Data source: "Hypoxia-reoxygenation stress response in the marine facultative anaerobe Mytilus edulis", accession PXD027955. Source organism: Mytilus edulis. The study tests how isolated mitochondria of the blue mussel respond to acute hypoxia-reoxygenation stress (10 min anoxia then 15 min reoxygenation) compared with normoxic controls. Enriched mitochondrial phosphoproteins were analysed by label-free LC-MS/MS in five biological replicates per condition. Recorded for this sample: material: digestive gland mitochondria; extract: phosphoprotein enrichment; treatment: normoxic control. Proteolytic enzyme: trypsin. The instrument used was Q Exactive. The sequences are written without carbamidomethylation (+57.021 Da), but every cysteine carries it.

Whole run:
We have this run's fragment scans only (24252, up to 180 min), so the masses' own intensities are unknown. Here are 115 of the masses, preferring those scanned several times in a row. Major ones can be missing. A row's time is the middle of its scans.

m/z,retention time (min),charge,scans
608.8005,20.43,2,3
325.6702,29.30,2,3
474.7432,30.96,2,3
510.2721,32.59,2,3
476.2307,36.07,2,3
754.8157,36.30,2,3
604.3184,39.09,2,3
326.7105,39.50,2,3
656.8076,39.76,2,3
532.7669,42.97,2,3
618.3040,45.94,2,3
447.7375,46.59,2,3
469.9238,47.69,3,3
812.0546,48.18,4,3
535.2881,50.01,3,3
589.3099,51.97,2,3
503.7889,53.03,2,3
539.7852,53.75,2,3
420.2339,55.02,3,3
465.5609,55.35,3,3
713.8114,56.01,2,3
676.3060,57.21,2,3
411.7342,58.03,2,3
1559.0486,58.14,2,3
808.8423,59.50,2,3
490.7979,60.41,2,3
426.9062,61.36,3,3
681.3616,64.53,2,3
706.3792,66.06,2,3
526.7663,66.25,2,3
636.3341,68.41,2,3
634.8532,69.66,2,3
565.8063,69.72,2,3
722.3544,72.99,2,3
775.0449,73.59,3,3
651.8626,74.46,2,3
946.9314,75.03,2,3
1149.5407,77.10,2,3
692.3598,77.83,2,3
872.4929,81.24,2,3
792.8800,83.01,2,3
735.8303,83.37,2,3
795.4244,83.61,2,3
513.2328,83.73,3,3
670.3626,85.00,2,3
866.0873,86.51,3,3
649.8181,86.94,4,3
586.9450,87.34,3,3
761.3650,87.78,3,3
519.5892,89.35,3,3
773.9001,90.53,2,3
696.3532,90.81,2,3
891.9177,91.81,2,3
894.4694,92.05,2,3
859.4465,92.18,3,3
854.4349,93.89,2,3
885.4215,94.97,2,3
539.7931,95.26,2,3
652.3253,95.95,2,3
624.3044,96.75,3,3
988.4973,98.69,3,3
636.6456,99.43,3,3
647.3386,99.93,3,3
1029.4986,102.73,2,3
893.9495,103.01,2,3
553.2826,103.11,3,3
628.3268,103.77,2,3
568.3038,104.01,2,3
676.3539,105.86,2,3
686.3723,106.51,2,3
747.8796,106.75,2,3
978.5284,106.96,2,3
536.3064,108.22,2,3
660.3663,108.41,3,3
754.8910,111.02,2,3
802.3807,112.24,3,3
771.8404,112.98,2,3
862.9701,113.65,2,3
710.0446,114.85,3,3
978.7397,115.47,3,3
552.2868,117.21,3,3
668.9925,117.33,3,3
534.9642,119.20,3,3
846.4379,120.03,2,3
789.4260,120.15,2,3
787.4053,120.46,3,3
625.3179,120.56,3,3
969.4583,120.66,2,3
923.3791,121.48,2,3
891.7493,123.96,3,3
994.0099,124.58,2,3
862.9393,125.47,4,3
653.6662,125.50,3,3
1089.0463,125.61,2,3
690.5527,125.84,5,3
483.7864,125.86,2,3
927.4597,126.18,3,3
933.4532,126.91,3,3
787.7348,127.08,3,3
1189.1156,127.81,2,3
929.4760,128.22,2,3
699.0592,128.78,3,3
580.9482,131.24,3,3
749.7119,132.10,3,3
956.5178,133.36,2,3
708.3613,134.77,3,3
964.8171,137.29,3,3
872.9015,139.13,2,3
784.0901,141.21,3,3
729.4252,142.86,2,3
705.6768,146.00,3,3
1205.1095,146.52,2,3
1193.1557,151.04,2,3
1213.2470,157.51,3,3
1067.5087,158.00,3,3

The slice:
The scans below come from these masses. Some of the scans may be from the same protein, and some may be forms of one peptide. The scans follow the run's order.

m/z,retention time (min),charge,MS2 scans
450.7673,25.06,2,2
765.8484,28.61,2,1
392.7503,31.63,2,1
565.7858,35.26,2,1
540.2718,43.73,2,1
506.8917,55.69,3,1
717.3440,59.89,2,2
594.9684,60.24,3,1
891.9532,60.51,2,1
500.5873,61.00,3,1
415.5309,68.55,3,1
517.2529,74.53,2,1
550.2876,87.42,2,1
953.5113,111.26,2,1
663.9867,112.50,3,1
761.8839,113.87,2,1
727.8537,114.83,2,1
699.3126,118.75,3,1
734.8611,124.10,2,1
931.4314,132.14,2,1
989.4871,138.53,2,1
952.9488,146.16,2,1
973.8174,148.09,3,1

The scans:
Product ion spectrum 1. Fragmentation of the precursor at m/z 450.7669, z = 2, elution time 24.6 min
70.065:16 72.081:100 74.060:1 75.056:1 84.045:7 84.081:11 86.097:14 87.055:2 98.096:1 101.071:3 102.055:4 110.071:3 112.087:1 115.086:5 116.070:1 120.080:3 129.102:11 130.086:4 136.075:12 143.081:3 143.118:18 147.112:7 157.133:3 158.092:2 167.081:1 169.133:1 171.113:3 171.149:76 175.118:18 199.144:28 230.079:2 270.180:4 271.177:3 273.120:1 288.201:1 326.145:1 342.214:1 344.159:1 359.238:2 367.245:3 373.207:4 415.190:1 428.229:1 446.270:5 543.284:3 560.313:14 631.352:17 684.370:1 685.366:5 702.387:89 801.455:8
Rank 1: VVAANSALR (99%)
From: Major vault protein (MEDL_1285, A0A8S3PP89)
Labelled peaks: immonium V 72.081, immonium L/I 86.097, immonium N 87.055, immonium R-NH3 112.087, int(AA-CO) 115.086, int(AA) 143.081, int(VA-CO) 143.118, y1-NH3 158.092, int(VA) 171.113, a2 171.149, y1 175.118, b2 199.144, b3 270.180, y2-NH3 271.177, int(ANS) 273.120, y2 288.201, y3-NH3 342.214, y3 359.238, y4 446.270, y5-NH3 543.284, y5 560.313, y6 631.352, y7-H2O 684.370, y7-NH3 685.366, y7 702.387, y8 801.455

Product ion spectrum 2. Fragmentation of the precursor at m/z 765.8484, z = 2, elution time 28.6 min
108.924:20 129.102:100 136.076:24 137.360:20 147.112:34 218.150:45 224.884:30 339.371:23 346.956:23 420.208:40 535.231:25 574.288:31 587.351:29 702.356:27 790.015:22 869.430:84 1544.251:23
Rank 1: TPNSTCPPTPGADSK selected as M+1 (75%)
From: MTMR3_4 (MEDL_44476, A0A8S3TJK3), if the peptide is right
Labelled peaks: y1-H2O 129.102, y1 147.112, y4 420.208, y6 574.288, y9 869.430

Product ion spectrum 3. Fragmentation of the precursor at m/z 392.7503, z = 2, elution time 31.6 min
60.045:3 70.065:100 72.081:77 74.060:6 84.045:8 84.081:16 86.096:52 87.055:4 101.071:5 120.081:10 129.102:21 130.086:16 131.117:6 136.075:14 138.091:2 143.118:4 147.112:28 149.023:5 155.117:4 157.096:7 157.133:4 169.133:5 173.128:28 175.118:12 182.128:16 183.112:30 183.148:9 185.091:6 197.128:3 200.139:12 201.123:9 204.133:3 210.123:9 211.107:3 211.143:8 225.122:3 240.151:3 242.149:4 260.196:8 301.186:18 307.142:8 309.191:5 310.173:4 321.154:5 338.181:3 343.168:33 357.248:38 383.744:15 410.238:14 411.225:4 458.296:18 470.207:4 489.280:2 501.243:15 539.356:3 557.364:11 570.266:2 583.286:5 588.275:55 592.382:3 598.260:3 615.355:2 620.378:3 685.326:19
Rank 1: QVVTPLK (99%)
From: Major vault protein (MEDL_1285, A0A8S3PP89)
Labelled peaks: immonium P 70.065, immonium V 72.081, immonium T 74.060, immonium Q-NH3 84.045, immonium K-NH3 84.081, immonium L/I 86.096, a1 101.071, y1-H2O 129.102, y1-NH3 130.086, y1 147.112, int(VT-CO) 173.128, int(VT-H2O) 183.112, int(PL-CO) 183.148, a2 200.139, int(VT) 201.123, b2-H2O 210.123, b2-NH3 211.107, int(PL) 211.143, y2 260.196, b3-H2O 309.191, b3-NH3 310.173, y3 357.248, precursor-H2O^2 383.744, b4-H2O 410.238, b4-NH3 411.225, y4 458.296, y5-H2O 539.356, y5 557.364, b6-H2O 620.378

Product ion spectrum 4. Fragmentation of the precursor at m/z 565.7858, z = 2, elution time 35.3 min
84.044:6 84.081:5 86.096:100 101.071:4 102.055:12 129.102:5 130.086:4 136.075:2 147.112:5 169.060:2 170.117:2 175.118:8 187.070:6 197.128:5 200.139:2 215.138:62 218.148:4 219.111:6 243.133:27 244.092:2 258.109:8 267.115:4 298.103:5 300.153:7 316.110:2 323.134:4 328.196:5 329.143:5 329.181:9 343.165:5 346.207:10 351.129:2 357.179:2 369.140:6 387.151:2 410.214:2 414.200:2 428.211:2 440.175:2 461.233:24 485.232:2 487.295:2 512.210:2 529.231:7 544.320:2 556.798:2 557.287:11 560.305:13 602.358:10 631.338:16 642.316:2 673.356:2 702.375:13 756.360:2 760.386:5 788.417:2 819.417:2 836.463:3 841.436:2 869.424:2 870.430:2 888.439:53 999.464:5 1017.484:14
Rank 1: IEGEAAVDQAK (99%)
From: Major vault protein (MEDL_1285, A0A8S3PP89)
Labelled peaks: immonium E-H2O 84.044, immonium K-NH3 84.081, immonium L/I 86.096, immonium Q 101.071, immonium E 102.055, y1-H2O 129.102, y1-NH3 130.086, y1 147.112, int(EG-H2O) 169.060, int(EG) 187.070, y2-H2O 200.139, a2 215.138, y2 218.148, b2 243.133, int(DQ) 244.092, int(GEA) 258.109, int(EGE-H2O) 298.103, b3 300.153, int(EGE) 316.110, y3-H2O 328.196, int(GEAA) 329.143, y3-NH3 329.181, y3 346.207, int(EGEA) 387.151, y4 461.233, y5 560.305, y6 631.338, y7 702.375, y9-H2O 870.430, y9 888.439, y10-H2O 999.464, y10 1017.484

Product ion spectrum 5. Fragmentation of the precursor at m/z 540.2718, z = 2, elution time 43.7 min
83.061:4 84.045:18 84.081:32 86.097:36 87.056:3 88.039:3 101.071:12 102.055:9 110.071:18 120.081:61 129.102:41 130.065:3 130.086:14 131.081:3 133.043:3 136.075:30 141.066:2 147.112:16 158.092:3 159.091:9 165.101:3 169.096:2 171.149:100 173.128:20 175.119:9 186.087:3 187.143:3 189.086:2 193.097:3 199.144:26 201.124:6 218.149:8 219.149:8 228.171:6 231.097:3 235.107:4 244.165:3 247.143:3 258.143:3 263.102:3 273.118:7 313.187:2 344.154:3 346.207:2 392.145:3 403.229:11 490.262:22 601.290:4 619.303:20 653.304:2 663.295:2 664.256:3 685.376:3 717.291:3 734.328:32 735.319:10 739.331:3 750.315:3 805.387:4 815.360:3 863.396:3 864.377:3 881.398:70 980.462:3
Rank 1: VVFDESGQAK (99%)
From: Major vault protein (MEDL_1285, A0A8S3PP89)
Labelled peaks: immonium E-H2O 84.045, immonium K-NH3 84.081, immonium D 88.039, immonium Q 101.071, immonium E 102.055, immonium F 120.081, y1-H2O 129.102, y1-NH3 130.086, y1 147.112, int(GQ-CO) 158.092, a2 171.149, int(GQ) 186.087, b2 199.144, y2-NH3 201.124, y2 218.149, int(VF-CO) 219.149, int(FD-CO) 235.107, int(VF) 247.143, int(FD) 263.102, int(SGQ) 273.118, int(SGQA) 344.154, int(FDE) 392.145, y4 403.229, y5 490.262, y6-H2O 601.290, y6 619.303, b7 734.328, y8-NH3 864.377, y8 881.398, y9 980.462

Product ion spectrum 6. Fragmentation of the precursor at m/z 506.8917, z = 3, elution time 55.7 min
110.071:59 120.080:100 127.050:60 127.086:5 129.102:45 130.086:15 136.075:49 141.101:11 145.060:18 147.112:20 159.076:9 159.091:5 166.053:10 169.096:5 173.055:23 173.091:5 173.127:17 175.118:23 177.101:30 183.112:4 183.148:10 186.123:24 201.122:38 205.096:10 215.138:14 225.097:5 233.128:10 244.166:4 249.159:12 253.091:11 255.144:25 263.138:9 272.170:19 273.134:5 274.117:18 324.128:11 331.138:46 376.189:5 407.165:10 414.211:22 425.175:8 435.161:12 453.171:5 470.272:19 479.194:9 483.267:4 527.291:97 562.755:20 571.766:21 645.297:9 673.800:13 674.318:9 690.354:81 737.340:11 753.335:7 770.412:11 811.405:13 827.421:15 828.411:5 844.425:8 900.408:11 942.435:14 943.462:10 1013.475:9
Rank 1: GDGFEADHYGPTPR (99%)
From: Aminopeptidase Ey,Puromycin-sensitive aminopeptidase-like protein,Aminopeptidase N (MEDL_624, A0A8S3PQB5)
Labelled peaks: immonium H 110.071, immonium F 120.080, immonium Y 136.075, a2 145.060, b2 173.055, y1 175.118, int(GF-CO) 177.101, int(GF) 205.096, int(DH-CO) 225.097, int(DH) 253.091, y2-NH3 255.144, y2 272.170, int(ADH) 324.128, y7^2 414.211, int(EADH) 453.171, y4 470.272, y5 527.291, y10-H2O^2 562.755, y10^2 571.766, y11^2 645.297, y6 690.354, y7 827.421, y8 942.435, y9 1013.475

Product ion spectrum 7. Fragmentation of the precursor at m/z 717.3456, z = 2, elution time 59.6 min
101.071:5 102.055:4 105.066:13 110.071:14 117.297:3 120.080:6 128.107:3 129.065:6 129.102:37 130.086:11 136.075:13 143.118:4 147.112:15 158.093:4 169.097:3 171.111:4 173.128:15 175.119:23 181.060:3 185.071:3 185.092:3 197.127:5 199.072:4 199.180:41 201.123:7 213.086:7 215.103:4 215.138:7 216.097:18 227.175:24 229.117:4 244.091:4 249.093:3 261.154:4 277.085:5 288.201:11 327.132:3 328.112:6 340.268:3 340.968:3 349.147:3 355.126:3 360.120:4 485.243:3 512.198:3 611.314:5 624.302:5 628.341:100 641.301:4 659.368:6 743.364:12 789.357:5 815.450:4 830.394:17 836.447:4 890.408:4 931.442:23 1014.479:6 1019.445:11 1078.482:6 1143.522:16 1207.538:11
Rank 1: LLEM[Oxidation]TSDPNEIR (90%)
From: Aminopeptidase Ey,Puromycin-sensitive aminopeptidase-like protein,Aminopeptidase N (MEDL_624, A0A8S3PQB5)
Labelled peaks: immonium E 102.055, y1-NH3 158.093, y1 175.119, int(DP-CO) 185.092, a2 199.180, int(DP) 213.086, int(NE-CO) 216.097, b2 227.175, int(NE) 244.091, int(EM[Oxidation]) 277.085, y2 288.201, int(DPN) 327.132, b4-H2O 485.243, y5-NH3 611.314, y5 628.341, y6 743.364, y7 830.394, y8 931.442, y9-CH4SO 1014.479, y9 1078.482, y10-CH4SO 1143.522, y10 1207.538

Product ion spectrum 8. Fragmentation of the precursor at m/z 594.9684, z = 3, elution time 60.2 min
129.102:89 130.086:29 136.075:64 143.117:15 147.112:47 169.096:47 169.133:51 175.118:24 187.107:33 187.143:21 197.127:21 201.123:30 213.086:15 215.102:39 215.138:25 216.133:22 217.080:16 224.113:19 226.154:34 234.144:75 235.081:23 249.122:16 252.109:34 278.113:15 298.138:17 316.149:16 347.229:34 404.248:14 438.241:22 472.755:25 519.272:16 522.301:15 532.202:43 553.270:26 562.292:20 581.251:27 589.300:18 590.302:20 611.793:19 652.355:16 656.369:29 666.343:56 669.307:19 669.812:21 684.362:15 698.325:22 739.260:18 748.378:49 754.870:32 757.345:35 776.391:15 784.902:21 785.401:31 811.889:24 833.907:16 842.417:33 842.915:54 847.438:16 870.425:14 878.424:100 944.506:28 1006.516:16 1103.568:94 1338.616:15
Rank 1: VDTINHPKPDFGDISK (90%)
From: E2.7.3.3 (MEDL_17600, A0A8S3R8F7)
Labelled peaks: y1-H2O 129.102, y1-NH3 130.086, y1 147.112, a2 187.107, b2 215.102, y2-H2O 216.133, y2 234.144, b3-H2O 298.138, b3 316.149, y3 347.229, y5 519.272, int(PDFGD) 532.202, precursor-NH3^3 589.300, y6 666.343, y14-NH3^2 776.391, y14^2 784.902, y14^2 M+1 785.401, y15-NH3^2 833.907, y15^2 842.417, y15^2 M+1 842.915, y8 878.424, y9 1006.516, y10 1103.568

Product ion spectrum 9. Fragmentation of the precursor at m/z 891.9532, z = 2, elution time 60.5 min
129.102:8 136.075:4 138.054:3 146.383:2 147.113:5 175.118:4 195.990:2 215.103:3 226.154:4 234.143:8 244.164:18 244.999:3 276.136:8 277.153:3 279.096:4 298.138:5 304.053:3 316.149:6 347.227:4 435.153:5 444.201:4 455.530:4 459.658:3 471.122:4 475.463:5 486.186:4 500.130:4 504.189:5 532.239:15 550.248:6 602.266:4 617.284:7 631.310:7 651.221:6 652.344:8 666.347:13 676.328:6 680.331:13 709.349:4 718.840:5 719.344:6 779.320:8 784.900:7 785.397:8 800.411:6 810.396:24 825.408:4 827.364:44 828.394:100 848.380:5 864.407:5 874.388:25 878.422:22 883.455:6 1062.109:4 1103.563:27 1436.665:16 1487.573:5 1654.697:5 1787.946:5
Same neutral mass as scan 8, in a different charge state and at about the same time. Shared peaks include scan 8's b3, y1, y2, y3, y6, y8, y10 and y14^2.
Rank 1: VDTINHPKPDFGDISK (99%)
From: E2.7.3.3 (MEDL_17600, A0A8S3R8F7)
Labelled peaks: y1-H2O 129.102, y1 147.113, b2 215.103, y2 234.143, b3-H2O 298.138, b3 316.149, y3 347.227, y6 666.347, b6 680.331, b13^2 718.840, b13^2 M+1 719.344, y14^2 784.900, y14^2 M+1 785.397, b15-NH3^2 810.396, y8 878.422, y10 1103.563, b13 1436.665

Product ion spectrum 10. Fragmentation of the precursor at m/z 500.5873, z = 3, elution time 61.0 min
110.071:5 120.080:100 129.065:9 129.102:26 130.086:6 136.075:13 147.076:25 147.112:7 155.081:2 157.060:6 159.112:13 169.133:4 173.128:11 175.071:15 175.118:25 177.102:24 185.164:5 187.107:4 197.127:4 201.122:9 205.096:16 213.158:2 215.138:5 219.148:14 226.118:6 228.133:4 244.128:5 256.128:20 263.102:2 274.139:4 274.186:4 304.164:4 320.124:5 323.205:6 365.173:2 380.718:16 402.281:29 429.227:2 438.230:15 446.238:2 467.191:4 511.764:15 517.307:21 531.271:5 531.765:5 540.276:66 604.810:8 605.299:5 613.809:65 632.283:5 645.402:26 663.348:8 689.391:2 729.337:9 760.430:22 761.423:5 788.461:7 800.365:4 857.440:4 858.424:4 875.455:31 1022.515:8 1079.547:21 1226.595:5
Rank 1: SSVFGFDDKDKVR (99%)
From: Major vault protein (MEDL_1285, A0A8S3PP89)
Labelled peaks: immonium F 120.080, a2 147.076, b2-H2O 157.060, int(SV-CO) 159.112, b2 175.071, y1 175.118, int(FG-CO) 177.102, int(SV) 187.107, int(FG) 205.096, int(DK) 244.128, b3-H2O 256.128, int(FD) 263.102, b3 274.139, y2 274.186, int(VFG) 304.164, int(GFD) 320.124, y5^2 323.205, y6^2 380.718, y3 402.281, y7-H2O^2 429.227, y7^2 438.230, int(FGFD) 467.191, y8^2 511.764, y4 517.307, y9-H2O^2 531.271, y9-NH3^2 531.765, y9^2 540.276, y10-H2O^2 604.810, y10-NH3^2 605.299, y10^2 613.809, y5 645.402, y11^2 663.348, y6 760.430, y7-H2O 857.440, y7-NH3 858.424, y7 875.455, y8 1022.515, y9 1079.547

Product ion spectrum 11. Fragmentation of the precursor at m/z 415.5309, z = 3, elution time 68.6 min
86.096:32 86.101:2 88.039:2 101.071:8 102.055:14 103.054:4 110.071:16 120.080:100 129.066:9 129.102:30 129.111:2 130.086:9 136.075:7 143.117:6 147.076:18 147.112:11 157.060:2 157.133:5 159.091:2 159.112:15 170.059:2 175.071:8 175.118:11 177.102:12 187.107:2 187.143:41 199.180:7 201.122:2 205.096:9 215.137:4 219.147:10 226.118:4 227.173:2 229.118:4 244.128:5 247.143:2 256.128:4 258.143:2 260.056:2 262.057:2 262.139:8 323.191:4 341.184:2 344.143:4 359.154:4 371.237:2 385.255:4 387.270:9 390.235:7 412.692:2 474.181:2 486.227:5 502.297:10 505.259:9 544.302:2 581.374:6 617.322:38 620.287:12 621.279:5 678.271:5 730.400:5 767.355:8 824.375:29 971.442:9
Against scan 10, this peptide measures about 255.17 Da lighter. Recurring here: scan 10's b2. Moved by the same mass: scan 10's y3 to 147.112 (y1 here), y4 to 262.139 (y2 here), y5 to 390.235 (y3 here), y6 to 505.259 (y4 here), y7 to 620.287 (y5 here).
Rank 1: SSVFGFDDKDK (99%)
From: Major vault protein (MEDL_1285, A0A8S3PP89)
Labelled peaks: immonium D 88.039, immonium F 120.080, y1-H2O 129.102, y1-NH3 130.086, a2 147.076, y1 147.112, b2-H2O 157.060, b2 175.071, int(FG-CO) 177.102, y3-NH3^2 187.107, int(FG) 205.096, int(VF-CO) 219.147, y2-H2O 244.128, int(VF) 247.143, b3-H2O 256.128, y2 262.139, int(DDK) 359.154, y3 390.235, y7^2 412.692, int(DDKD) 474.181, y8^2 486.227, y4 505.259, y5 620.287, y6 767.355, y7 824.375, y8 971.442

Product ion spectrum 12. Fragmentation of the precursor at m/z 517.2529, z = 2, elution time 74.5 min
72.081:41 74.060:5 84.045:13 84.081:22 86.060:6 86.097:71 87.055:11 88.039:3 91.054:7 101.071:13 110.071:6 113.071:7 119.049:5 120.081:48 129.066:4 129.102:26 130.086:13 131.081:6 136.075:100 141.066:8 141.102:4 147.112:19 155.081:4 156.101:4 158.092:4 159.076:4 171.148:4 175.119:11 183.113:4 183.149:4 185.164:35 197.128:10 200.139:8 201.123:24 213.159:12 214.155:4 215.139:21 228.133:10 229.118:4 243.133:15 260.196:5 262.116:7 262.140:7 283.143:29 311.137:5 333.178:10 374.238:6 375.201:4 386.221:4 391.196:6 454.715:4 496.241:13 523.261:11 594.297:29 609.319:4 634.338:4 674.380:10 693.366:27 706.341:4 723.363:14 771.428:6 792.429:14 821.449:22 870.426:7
Rank 1: YFNLYADK (99%)
From: Flavin-containing monooxygenase (MEDL_22061, A0A8S3RID3)
Labelled peaks: immonium K-NH3 84.081, immonium L/I 86.097, immonium N 87.055, immonium D 88.039, immonium F 120.081, y1-H2O 129.102, y1-NH3 130.086, immonium Y 136.075, y1 147.112, y2 262.140, a2 283.143, b2 311.137, y3 333.178, int(FNL) 375.201, int(NLY) 391.196, y4 496.241, y5 609.319, y6-NH3 706.341, y6 723.363, y7 870.426

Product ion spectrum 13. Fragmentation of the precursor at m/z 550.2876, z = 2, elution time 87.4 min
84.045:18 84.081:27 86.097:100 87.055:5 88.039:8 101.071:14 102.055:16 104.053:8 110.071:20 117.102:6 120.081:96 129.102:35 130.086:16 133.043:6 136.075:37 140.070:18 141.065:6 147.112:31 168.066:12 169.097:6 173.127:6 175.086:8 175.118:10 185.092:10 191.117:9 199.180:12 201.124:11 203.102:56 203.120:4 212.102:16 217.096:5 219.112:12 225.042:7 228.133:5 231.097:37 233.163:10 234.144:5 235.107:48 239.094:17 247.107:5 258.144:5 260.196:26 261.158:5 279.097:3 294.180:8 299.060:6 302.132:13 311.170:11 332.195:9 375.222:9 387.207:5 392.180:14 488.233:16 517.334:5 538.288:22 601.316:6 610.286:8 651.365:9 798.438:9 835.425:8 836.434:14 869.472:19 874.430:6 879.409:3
Rank 1: TEAFIYDLK (99%)
From: CDH23 (MEDL_32299, A0A8S3SKB3)
Labelled peaks: immonium E-H2O 84.045, immonium K-NH3 84.081, immonium L/I 86.097, immonium D 88.039, immonium E 102.055, immonium F 120.081, y1-H2O 129.102, y1-NH3 130.086, immonium Y 136.075, y1 147.112, int(AF-CO) 191.117, a2 203.102, int(AF) 219.112, b2 231.097, int(FI-CO) 233.163, y2 260.196, int(FI) 261.158, int(YD) 279.097, b3 302.132, int(AFI) 332.195, y3 375.222, int(IYD) 392.180, y4 538.288, y5 651.365, y6 798.438, y7 869.472

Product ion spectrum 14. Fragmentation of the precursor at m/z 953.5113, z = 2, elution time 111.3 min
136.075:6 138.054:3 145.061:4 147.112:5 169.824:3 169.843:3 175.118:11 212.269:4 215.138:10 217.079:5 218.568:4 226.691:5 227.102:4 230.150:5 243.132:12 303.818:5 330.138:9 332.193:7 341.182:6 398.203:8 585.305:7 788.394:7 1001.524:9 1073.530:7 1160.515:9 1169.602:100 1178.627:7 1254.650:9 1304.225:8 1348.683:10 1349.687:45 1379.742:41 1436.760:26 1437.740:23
Rank 1: IEINGPLPANVEAQVWR (90%)
From: ADAMTS13 (MEDL_63004, A0A8S3V114)
Labelled peaks: y1 175.118, a2 215.138, b2 243.132, y10^2 585.305, y10 1169.602, y12 1379.742, y13 1436.760

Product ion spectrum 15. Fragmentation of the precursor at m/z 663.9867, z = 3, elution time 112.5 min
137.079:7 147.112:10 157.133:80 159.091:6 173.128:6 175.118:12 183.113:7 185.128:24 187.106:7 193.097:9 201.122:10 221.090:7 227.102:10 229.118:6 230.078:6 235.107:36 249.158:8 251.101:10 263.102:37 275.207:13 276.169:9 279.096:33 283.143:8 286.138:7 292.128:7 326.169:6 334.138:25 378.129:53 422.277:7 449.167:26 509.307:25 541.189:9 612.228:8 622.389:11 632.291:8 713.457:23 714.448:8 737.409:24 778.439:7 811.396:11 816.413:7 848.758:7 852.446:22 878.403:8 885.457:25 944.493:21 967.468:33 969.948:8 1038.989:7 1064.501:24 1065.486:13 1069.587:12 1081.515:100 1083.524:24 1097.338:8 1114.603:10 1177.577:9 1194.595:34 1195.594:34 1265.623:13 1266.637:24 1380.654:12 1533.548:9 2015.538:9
Rank 1: ALYDFDAINDDDLSFKK (99%)
From: Tyrosine-protein kinase (MEDL_53516, A0A8S3U615)
Labelled peaks: y1 147.112, a2 157.133, int(LS-CO) 173.128, int(LS-H2O) 183.113, b2 185.128, int(LS) 201.122, int(DL) 229.118, int(ND) 230.078, int(SF) 235.107, int(YD-CO) 251.101, int(DF) 263.102, y2 275.207, int(FK) 276.169, int(YD) 279.096, int(FDA) 334.138, int(DFD) 378.129, y3 422.277, int(DFDA) 449.167, y4 509.307, int(YDFD) 541.189, y5 622.389, y6 737.409, y7 852.446, y8 967.468, y9 1081.515, y10-NH3 1177.577, y10 1194.595, y10 M+1 1195.594, y11 1265.623, y12 1380.654

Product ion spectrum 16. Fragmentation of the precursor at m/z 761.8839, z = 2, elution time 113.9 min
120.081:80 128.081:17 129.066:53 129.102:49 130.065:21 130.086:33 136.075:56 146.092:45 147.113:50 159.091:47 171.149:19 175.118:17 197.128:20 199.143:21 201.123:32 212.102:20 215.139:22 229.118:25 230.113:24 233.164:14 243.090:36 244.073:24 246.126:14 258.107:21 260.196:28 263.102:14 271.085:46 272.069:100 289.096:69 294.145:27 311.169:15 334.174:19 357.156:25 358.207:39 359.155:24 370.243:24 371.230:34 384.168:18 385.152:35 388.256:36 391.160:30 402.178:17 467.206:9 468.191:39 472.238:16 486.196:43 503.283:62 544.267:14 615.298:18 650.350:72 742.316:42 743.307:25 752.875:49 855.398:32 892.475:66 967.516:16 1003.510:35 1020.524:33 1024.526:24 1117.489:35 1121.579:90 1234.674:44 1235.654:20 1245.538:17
Rank 1: QCLTQELFDQLK (99%)
From: E2.7.3.3 (MEDL_17600, A0A8S3R8F7)
Labelled peaks: immonium F 120.081, y1-H2O 129.102, y1-NH3 130.086, y1 147.113, int(LT-H2O) 197.128, int(TQ-H2O) 212.102, int(LT) 215.139, int(TQ) 230.113, int(QE) 258.107, y2 260.196, int(FD) 263.102, b2-H2O 271.085, b2-NH3 272.069, b2 289.096, int(TQE) 359.155, y3-H2O 370.243, y3-NH3 371.230, b3-H2O 384.168, b3-NH3 385.152, y3 388.256, int(FDQ) 391.160, b3 402.178, int(LTQE) 472.238, b4-NH3 486.196, y4 503.283, y5 650.350, b6-H2O 742.316, b6-NH3 743.307, precursor-H2O^2 752.875, b7-H2O 855.398, y7 892.475, y8-NH3 1003.510, y8 1020.524, b9-H2O 1117.489, y9 1121.579, y10 1234.674

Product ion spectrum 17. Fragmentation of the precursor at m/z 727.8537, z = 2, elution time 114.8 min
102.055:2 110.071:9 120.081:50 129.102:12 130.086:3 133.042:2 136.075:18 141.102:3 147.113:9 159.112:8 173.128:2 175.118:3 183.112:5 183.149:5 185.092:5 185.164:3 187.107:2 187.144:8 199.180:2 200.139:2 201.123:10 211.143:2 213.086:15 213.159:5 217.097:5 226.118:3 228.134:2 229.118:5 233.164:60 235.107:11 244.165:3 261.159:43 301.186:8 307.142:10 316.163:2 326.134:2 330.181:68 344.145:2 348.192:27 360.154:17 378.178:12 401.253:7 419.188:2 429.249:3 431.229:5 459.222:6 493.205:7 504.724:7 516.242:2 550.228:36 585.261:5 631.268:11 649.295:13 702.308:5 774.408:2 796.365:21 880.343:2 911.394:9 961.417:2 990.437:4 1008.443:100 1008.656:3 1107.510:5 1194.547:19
Rank 1: IFSVPDFVGDACK (99%)
From: Major vault protein (MEDL_1285, A0A8S3PP89)
Labelled peaks: immonium F 120.081, y1-H2O 129.102, y1-NH3 130.086, immonium C(cam) 133.042, y1 147.113, int(SV-CO) 159.112, int(PD-CO) 185.092, int(SV) 187.107, int(PD) 213.086, int(FS-H2O) 217.097, a2 233.164, int(FS) 235.107, b2 261.159, y2 307.142, b3-H2O 330.181, b3 348.192, int(PDF) 360.154, y3 378.178, b4-H2O 429.249, int(FSVP) 431.229, int(VPDF) 459.222, y4 493.205, y9^2 504.724, int(PDFVG) 516.242, y5 550.228, int(PDFVGD) 631.268, y6 649.295, y7 796.365, y8 911.394, y9-H2O 990.437, y9 1008.443, y10 1107.510, y11 1194.547

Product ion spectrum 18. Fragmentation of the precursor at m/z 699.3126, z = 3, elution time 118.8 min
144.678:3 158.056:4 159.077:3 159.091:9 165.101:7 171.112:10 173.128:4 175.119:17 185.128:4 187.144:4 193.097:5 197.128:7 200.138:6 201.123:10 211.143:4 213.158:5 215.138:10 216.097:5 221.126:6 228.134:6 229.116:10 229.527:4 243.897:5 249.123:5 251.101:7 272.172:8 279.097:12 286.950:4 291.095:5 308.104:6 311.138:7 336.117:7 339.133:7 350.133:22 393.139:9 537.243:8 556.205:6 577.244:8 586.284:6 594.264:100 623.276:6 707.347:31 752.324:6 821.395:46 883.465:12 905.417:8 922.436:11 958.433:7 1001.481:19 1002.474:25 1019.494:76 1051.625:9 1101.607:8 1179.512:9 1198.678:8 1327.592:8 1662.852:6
Rank 1: DGYGYLTFCPTNLGTTCR (99%)
From: E2.7.3.3 (MEDL_17600, A0A8S3R8F7)
Labelled peaks: int(GT) 159.077, int(LG) 171.112, y1 175.119, int(LT-CO) 187.144, int(LT-H2O) 197.128, int(NL-CO) 200.138, int(LT) 215.138, int(TN) 216.097, int(TF-CO) 221.126, int(NL) 228.134, int(TF) 249.123, int(FC) 308.104, b3 336.117, b4 393.139, y4 537.243, b5 556.205, y5 594.264, y6 707.347, b7-H2O 752.324, y7 821.395, y8-NH3 905.417, y8 922.436, y9-H2O 1001.481, y9 1019.494, y10 1179.512

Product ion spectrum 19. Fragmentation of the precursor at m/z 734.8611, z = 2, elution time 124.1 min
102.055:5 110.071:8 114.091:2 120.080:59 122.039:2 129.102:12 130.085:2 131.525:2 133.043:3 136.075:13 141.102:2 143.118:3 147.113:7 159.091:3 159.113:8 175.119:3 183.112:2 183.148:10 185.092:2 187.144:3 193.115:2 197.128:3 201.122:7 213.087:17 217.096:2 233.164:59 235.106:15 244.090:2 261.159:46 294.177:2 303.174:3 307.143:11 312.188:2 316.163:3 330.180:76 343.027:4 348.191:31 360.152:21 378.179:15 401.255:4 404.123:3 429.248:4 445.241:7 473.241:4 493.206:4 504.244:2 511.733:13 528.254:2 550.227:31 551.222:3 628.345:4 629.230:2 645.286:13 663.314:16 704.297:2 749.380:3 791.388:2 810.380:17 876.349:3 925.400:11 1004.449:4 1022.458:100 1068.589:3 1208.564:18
Rank 1: unidentified

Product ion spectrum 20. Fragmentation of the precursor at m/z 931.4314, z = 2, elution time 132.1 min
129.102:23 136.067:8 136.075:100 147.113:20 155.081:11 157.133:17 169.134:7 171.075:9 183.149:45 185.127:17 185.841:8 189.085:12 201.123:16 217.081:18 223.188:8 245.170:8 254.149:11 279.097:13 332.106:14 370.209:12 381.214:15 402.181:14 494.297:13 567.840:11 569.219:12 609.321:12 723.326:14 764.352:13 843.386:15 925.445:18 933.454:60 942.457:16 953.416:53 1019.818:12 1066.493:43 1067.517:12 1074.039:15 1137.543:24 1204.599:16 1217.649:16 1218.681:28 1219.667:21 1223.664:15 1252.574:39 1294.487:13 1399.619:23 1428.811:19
Compared with scan 15, this peptide measures about 128.09 Da lighter. The peaks in common include scan 15's b2 and y1. Moved by the same mass: that scan's y4 to 381.214 (y3 here), y5 to 494.297 (y4 here), y6 to 609.321 (y5 here), y9 to 953.416 (y8 here), y10 to 1066.493 (y9 here).
Rank 1: ALYDFDAINDDDLSFK (99%)
From: Tyrosine-protein kinase (MEDL_53516, A0A8S3U615)
Labelled peaks: y1-H2O 129.102, immonium Y 136.075, y1 147.113, a2 157.133, b2 185.127, int(LS) 201.123, int(YD) 279.097, y3 381.214, y4 494.297, y5 609.321, y8 953.416, y9 1066.493, y10 1137.543, y11 1252.574, y12 1399.619

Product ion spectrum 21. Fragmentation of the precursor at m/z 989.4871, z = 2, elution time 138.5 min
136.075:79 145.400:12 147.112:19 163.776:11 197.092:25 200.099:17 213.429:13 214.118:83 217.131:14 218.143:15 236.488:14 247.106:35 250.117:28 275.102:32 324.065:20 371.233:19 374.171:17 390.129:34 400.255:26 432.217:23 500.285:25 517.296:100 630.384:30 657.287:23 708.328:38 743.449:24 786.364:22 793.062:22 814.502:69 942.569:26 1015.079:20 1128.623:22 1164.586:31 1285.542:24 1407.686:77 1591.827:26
Rank 1: VNYDDENWQALIEQLK (90%)
From: Aminopeptidase Ey,Puromycin-sensitive aminopeptidase-like protein,Aminopeptidase N (MEDL_624, A0A8S3PQB5)
Labelled peaks: immonium Y 136.075, y1 147.112, b2-NH3 197.092, b2 214.118, y3-NH3 371.233, y4 517.296, y5 630.384, y7 814.502, y8 942.569

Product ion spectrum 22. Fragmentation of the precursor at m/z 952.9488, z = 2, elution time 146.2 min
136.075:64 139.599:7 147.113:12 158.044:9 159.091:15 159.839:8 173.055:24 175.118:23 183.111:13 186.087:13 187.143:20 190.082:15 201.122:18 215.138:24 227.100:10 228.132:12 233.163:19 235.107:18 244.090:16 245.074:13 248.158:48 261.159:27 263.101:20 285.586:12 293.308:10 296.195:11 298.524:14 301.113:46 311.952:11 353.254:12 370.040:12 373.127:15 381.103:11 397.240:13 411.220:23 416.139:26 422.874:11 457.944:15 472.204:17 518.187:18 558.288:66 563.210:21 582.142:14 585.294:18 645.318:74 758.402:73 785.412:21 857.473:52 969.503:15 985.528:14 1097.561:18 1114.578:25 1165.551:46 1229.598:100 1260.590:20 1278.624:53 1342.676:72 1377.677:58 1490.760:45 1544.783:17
Rank 1: DGQDFLDEQVLSFYTK (99%)
From: Cullin-1 (MEDL_38911, A0A8S3SWJ6)
Labelled peaks: immonium Y 136.075, y1 147.113, b2 173.055, int(LS-H2O) 183.111, int(GQ) 186.087, int(LS) 201.122, int(QV) 228.132, int(FL-CO) 233.163, int(SF) 235.107, int(QD) 244.090, int(DE) 245.074, y2 248.158, int(FL) 261.159, int(DF) 263.101, b3 301.113, y3 411.220, b4 416.139, int(DEQV) 472.204, y4 558.288, b5 563.210, y5 645.318, y6 758.402, y7 857.473, y8 985.528, y9-NH3 1097.561, y9 1114.578, y10 1229.598, b11 1260.590, y11 1342.676

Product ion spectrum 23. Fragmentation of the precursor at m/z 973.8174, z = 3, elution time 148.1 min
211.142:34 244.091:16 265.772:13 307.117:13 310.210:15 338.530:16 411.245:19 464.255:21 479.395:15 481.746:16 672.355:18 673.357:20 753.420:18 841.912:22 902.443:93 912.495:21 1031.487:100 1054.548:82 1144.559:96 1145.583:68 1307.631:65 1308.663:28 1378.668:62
Rank 1: LPVIVDM[Oxidation]AAQIADGMAYLETENFVHR (80%) / LPVIVDMAAQIADGM[Oxidation]AYLETENFVHR (10%)
Localization is not certain.
From: Tyrosine-protein kinase (MEDL_53516, A0A8S3U615)
Labelled peaks under the best match: b2 211.142, int(EN) 244.091, b3 310.210, y3 411.245, y5 672.355, y7 902.443, y8 1031.487, b10 1054.548, y9 1144.559, y10 1307.631, y11 1378.668

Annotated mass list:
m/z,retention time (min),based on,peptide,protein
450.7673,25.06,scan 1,VVAANSALR,Major vault protein (A0A8S3PP89)
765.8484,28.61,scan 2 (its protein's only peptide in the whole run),TPNSTCPPTPGADSK selected as M+1 (uncertain),"MTMR3_4 (A0A8S3TJK3), if the peptide is right (rests on one peptide)"
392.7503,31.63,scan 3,QVVTPLK,Major vault protein (A0A8S3PP89)
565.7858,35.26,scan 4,IEGEAAVDQAK,Major vault protein (A0A8S3PP89)
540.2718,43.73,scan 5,VVFDESGQAK,Major vault protein (A0A8S3PP89)
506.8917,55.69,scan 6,GDGFEADHYGPTPR,"Aminopeptidase Ey,Puromycin-sensitive aminopeptidase-like protein,Aminopeptidase N (A0A8S3PQB5)"
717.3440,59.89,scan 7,LLEM[Oxidation]TSDPNEIR,"Aminopeptidase Ey,Puromycin-sensitive aminopeptidase-like protein,Aminopeptidase N (A0A8S3PQB5)"
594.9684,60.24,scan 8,VDTINHPKPDFGDISK,E2.7.3.3 (A0A8S3R8F7)
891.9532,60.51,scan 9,VDTINHPKPDFGDISK,E2.7.3.3 (A0A8S3R8F7)
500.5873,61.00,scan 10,SSVFGFDDKDKVR,Major vault protein (A0A8S3PP89)
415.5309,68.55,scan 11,SSVFGFDDKDK,Major vault protein (A0A8S3PP89)
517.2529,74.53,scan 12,YFNLYADK,Flavin-containing monooxygenase (A0A8S3RID3)
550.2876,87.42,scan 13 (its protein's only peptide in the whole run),TEAFIYDLK,CDH23 (A0A8S3SKB3) (rests on one peptide)
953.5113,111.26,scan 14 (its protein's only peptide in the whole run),IEINGPLPANVEAQVWR,ADAMTS13 (A0A8S3V114) (rests on one peptide)
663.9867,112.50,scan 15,ALYDFDAINDDDLSFKK,Tyrosine-protein kinase (A0A8S3U615)
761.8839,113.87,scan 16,QCLTQELFDQLK,E2.7.3.3 (A0A8S3R8F7)
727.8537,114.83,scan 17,IFSVPDFVGDACK,Major vault protein (A0A8S3PP89)
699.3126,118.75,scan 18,DGYGYLTFCPTNLGTTCR,E2.7.3.3 (A0A8S3R8F7)
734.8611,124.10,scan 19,unlabelled,-
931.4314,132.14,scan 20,ALYDFDAINDDDLSFK,Tyrosine-protein kinase (A0A8S3U615)
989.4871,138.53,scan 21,VNYDDENWQALIEQLK,"Aminopeptidase Ey,Puromycin-sensitive aminopeptidase-like protein,Aminopeptidase N (A0A8S3PQB5)"
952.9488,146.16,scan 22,DGQDFLDEQVLSFYTK,Cullin-1 (A0A8S3SWJ6)
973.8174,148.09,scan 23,LPVIVDM[Oxidation]AAQIADGMAYLETENFVHR (site uncertain),Tyrosine-protein kinase (A0A8S3U615)

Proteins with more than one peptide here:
- Scans 1, 3, 4, 5, 10, 11 and 17: 7 peptides of Major vault protein (MEDL_1285, A0A8S3PP89). These scans cover residues 101-110, 135-150, 558-570, 598-610 and 722-732 of its 854 residues.
- Scans 6, 7 and 21: 3 peptides of Aminopeptidase Ey,Puromycin-sensitive aminopeptidase-like protein,Aminopeptidase N (MEDL_624, A0A8S3PQB5). These scans cover residues 266-279, 865-876 and 1549-1564 of its 1818 residues.
- Scans 8, 9, 16 and 18: 3 peptides of E2.7.3.3 (MEDL_17600, A0A8S3R8F7). These scans cover residues 26-37, 89-104 and 260-277 of its 352 residues.
- Scans 15, 20 and 23: 3 peptides of Tyrosine-protein kinase (MEDL_53516, A0A8S3U615). These scans cover residues 61-77 and 332-357 of its 621 residues.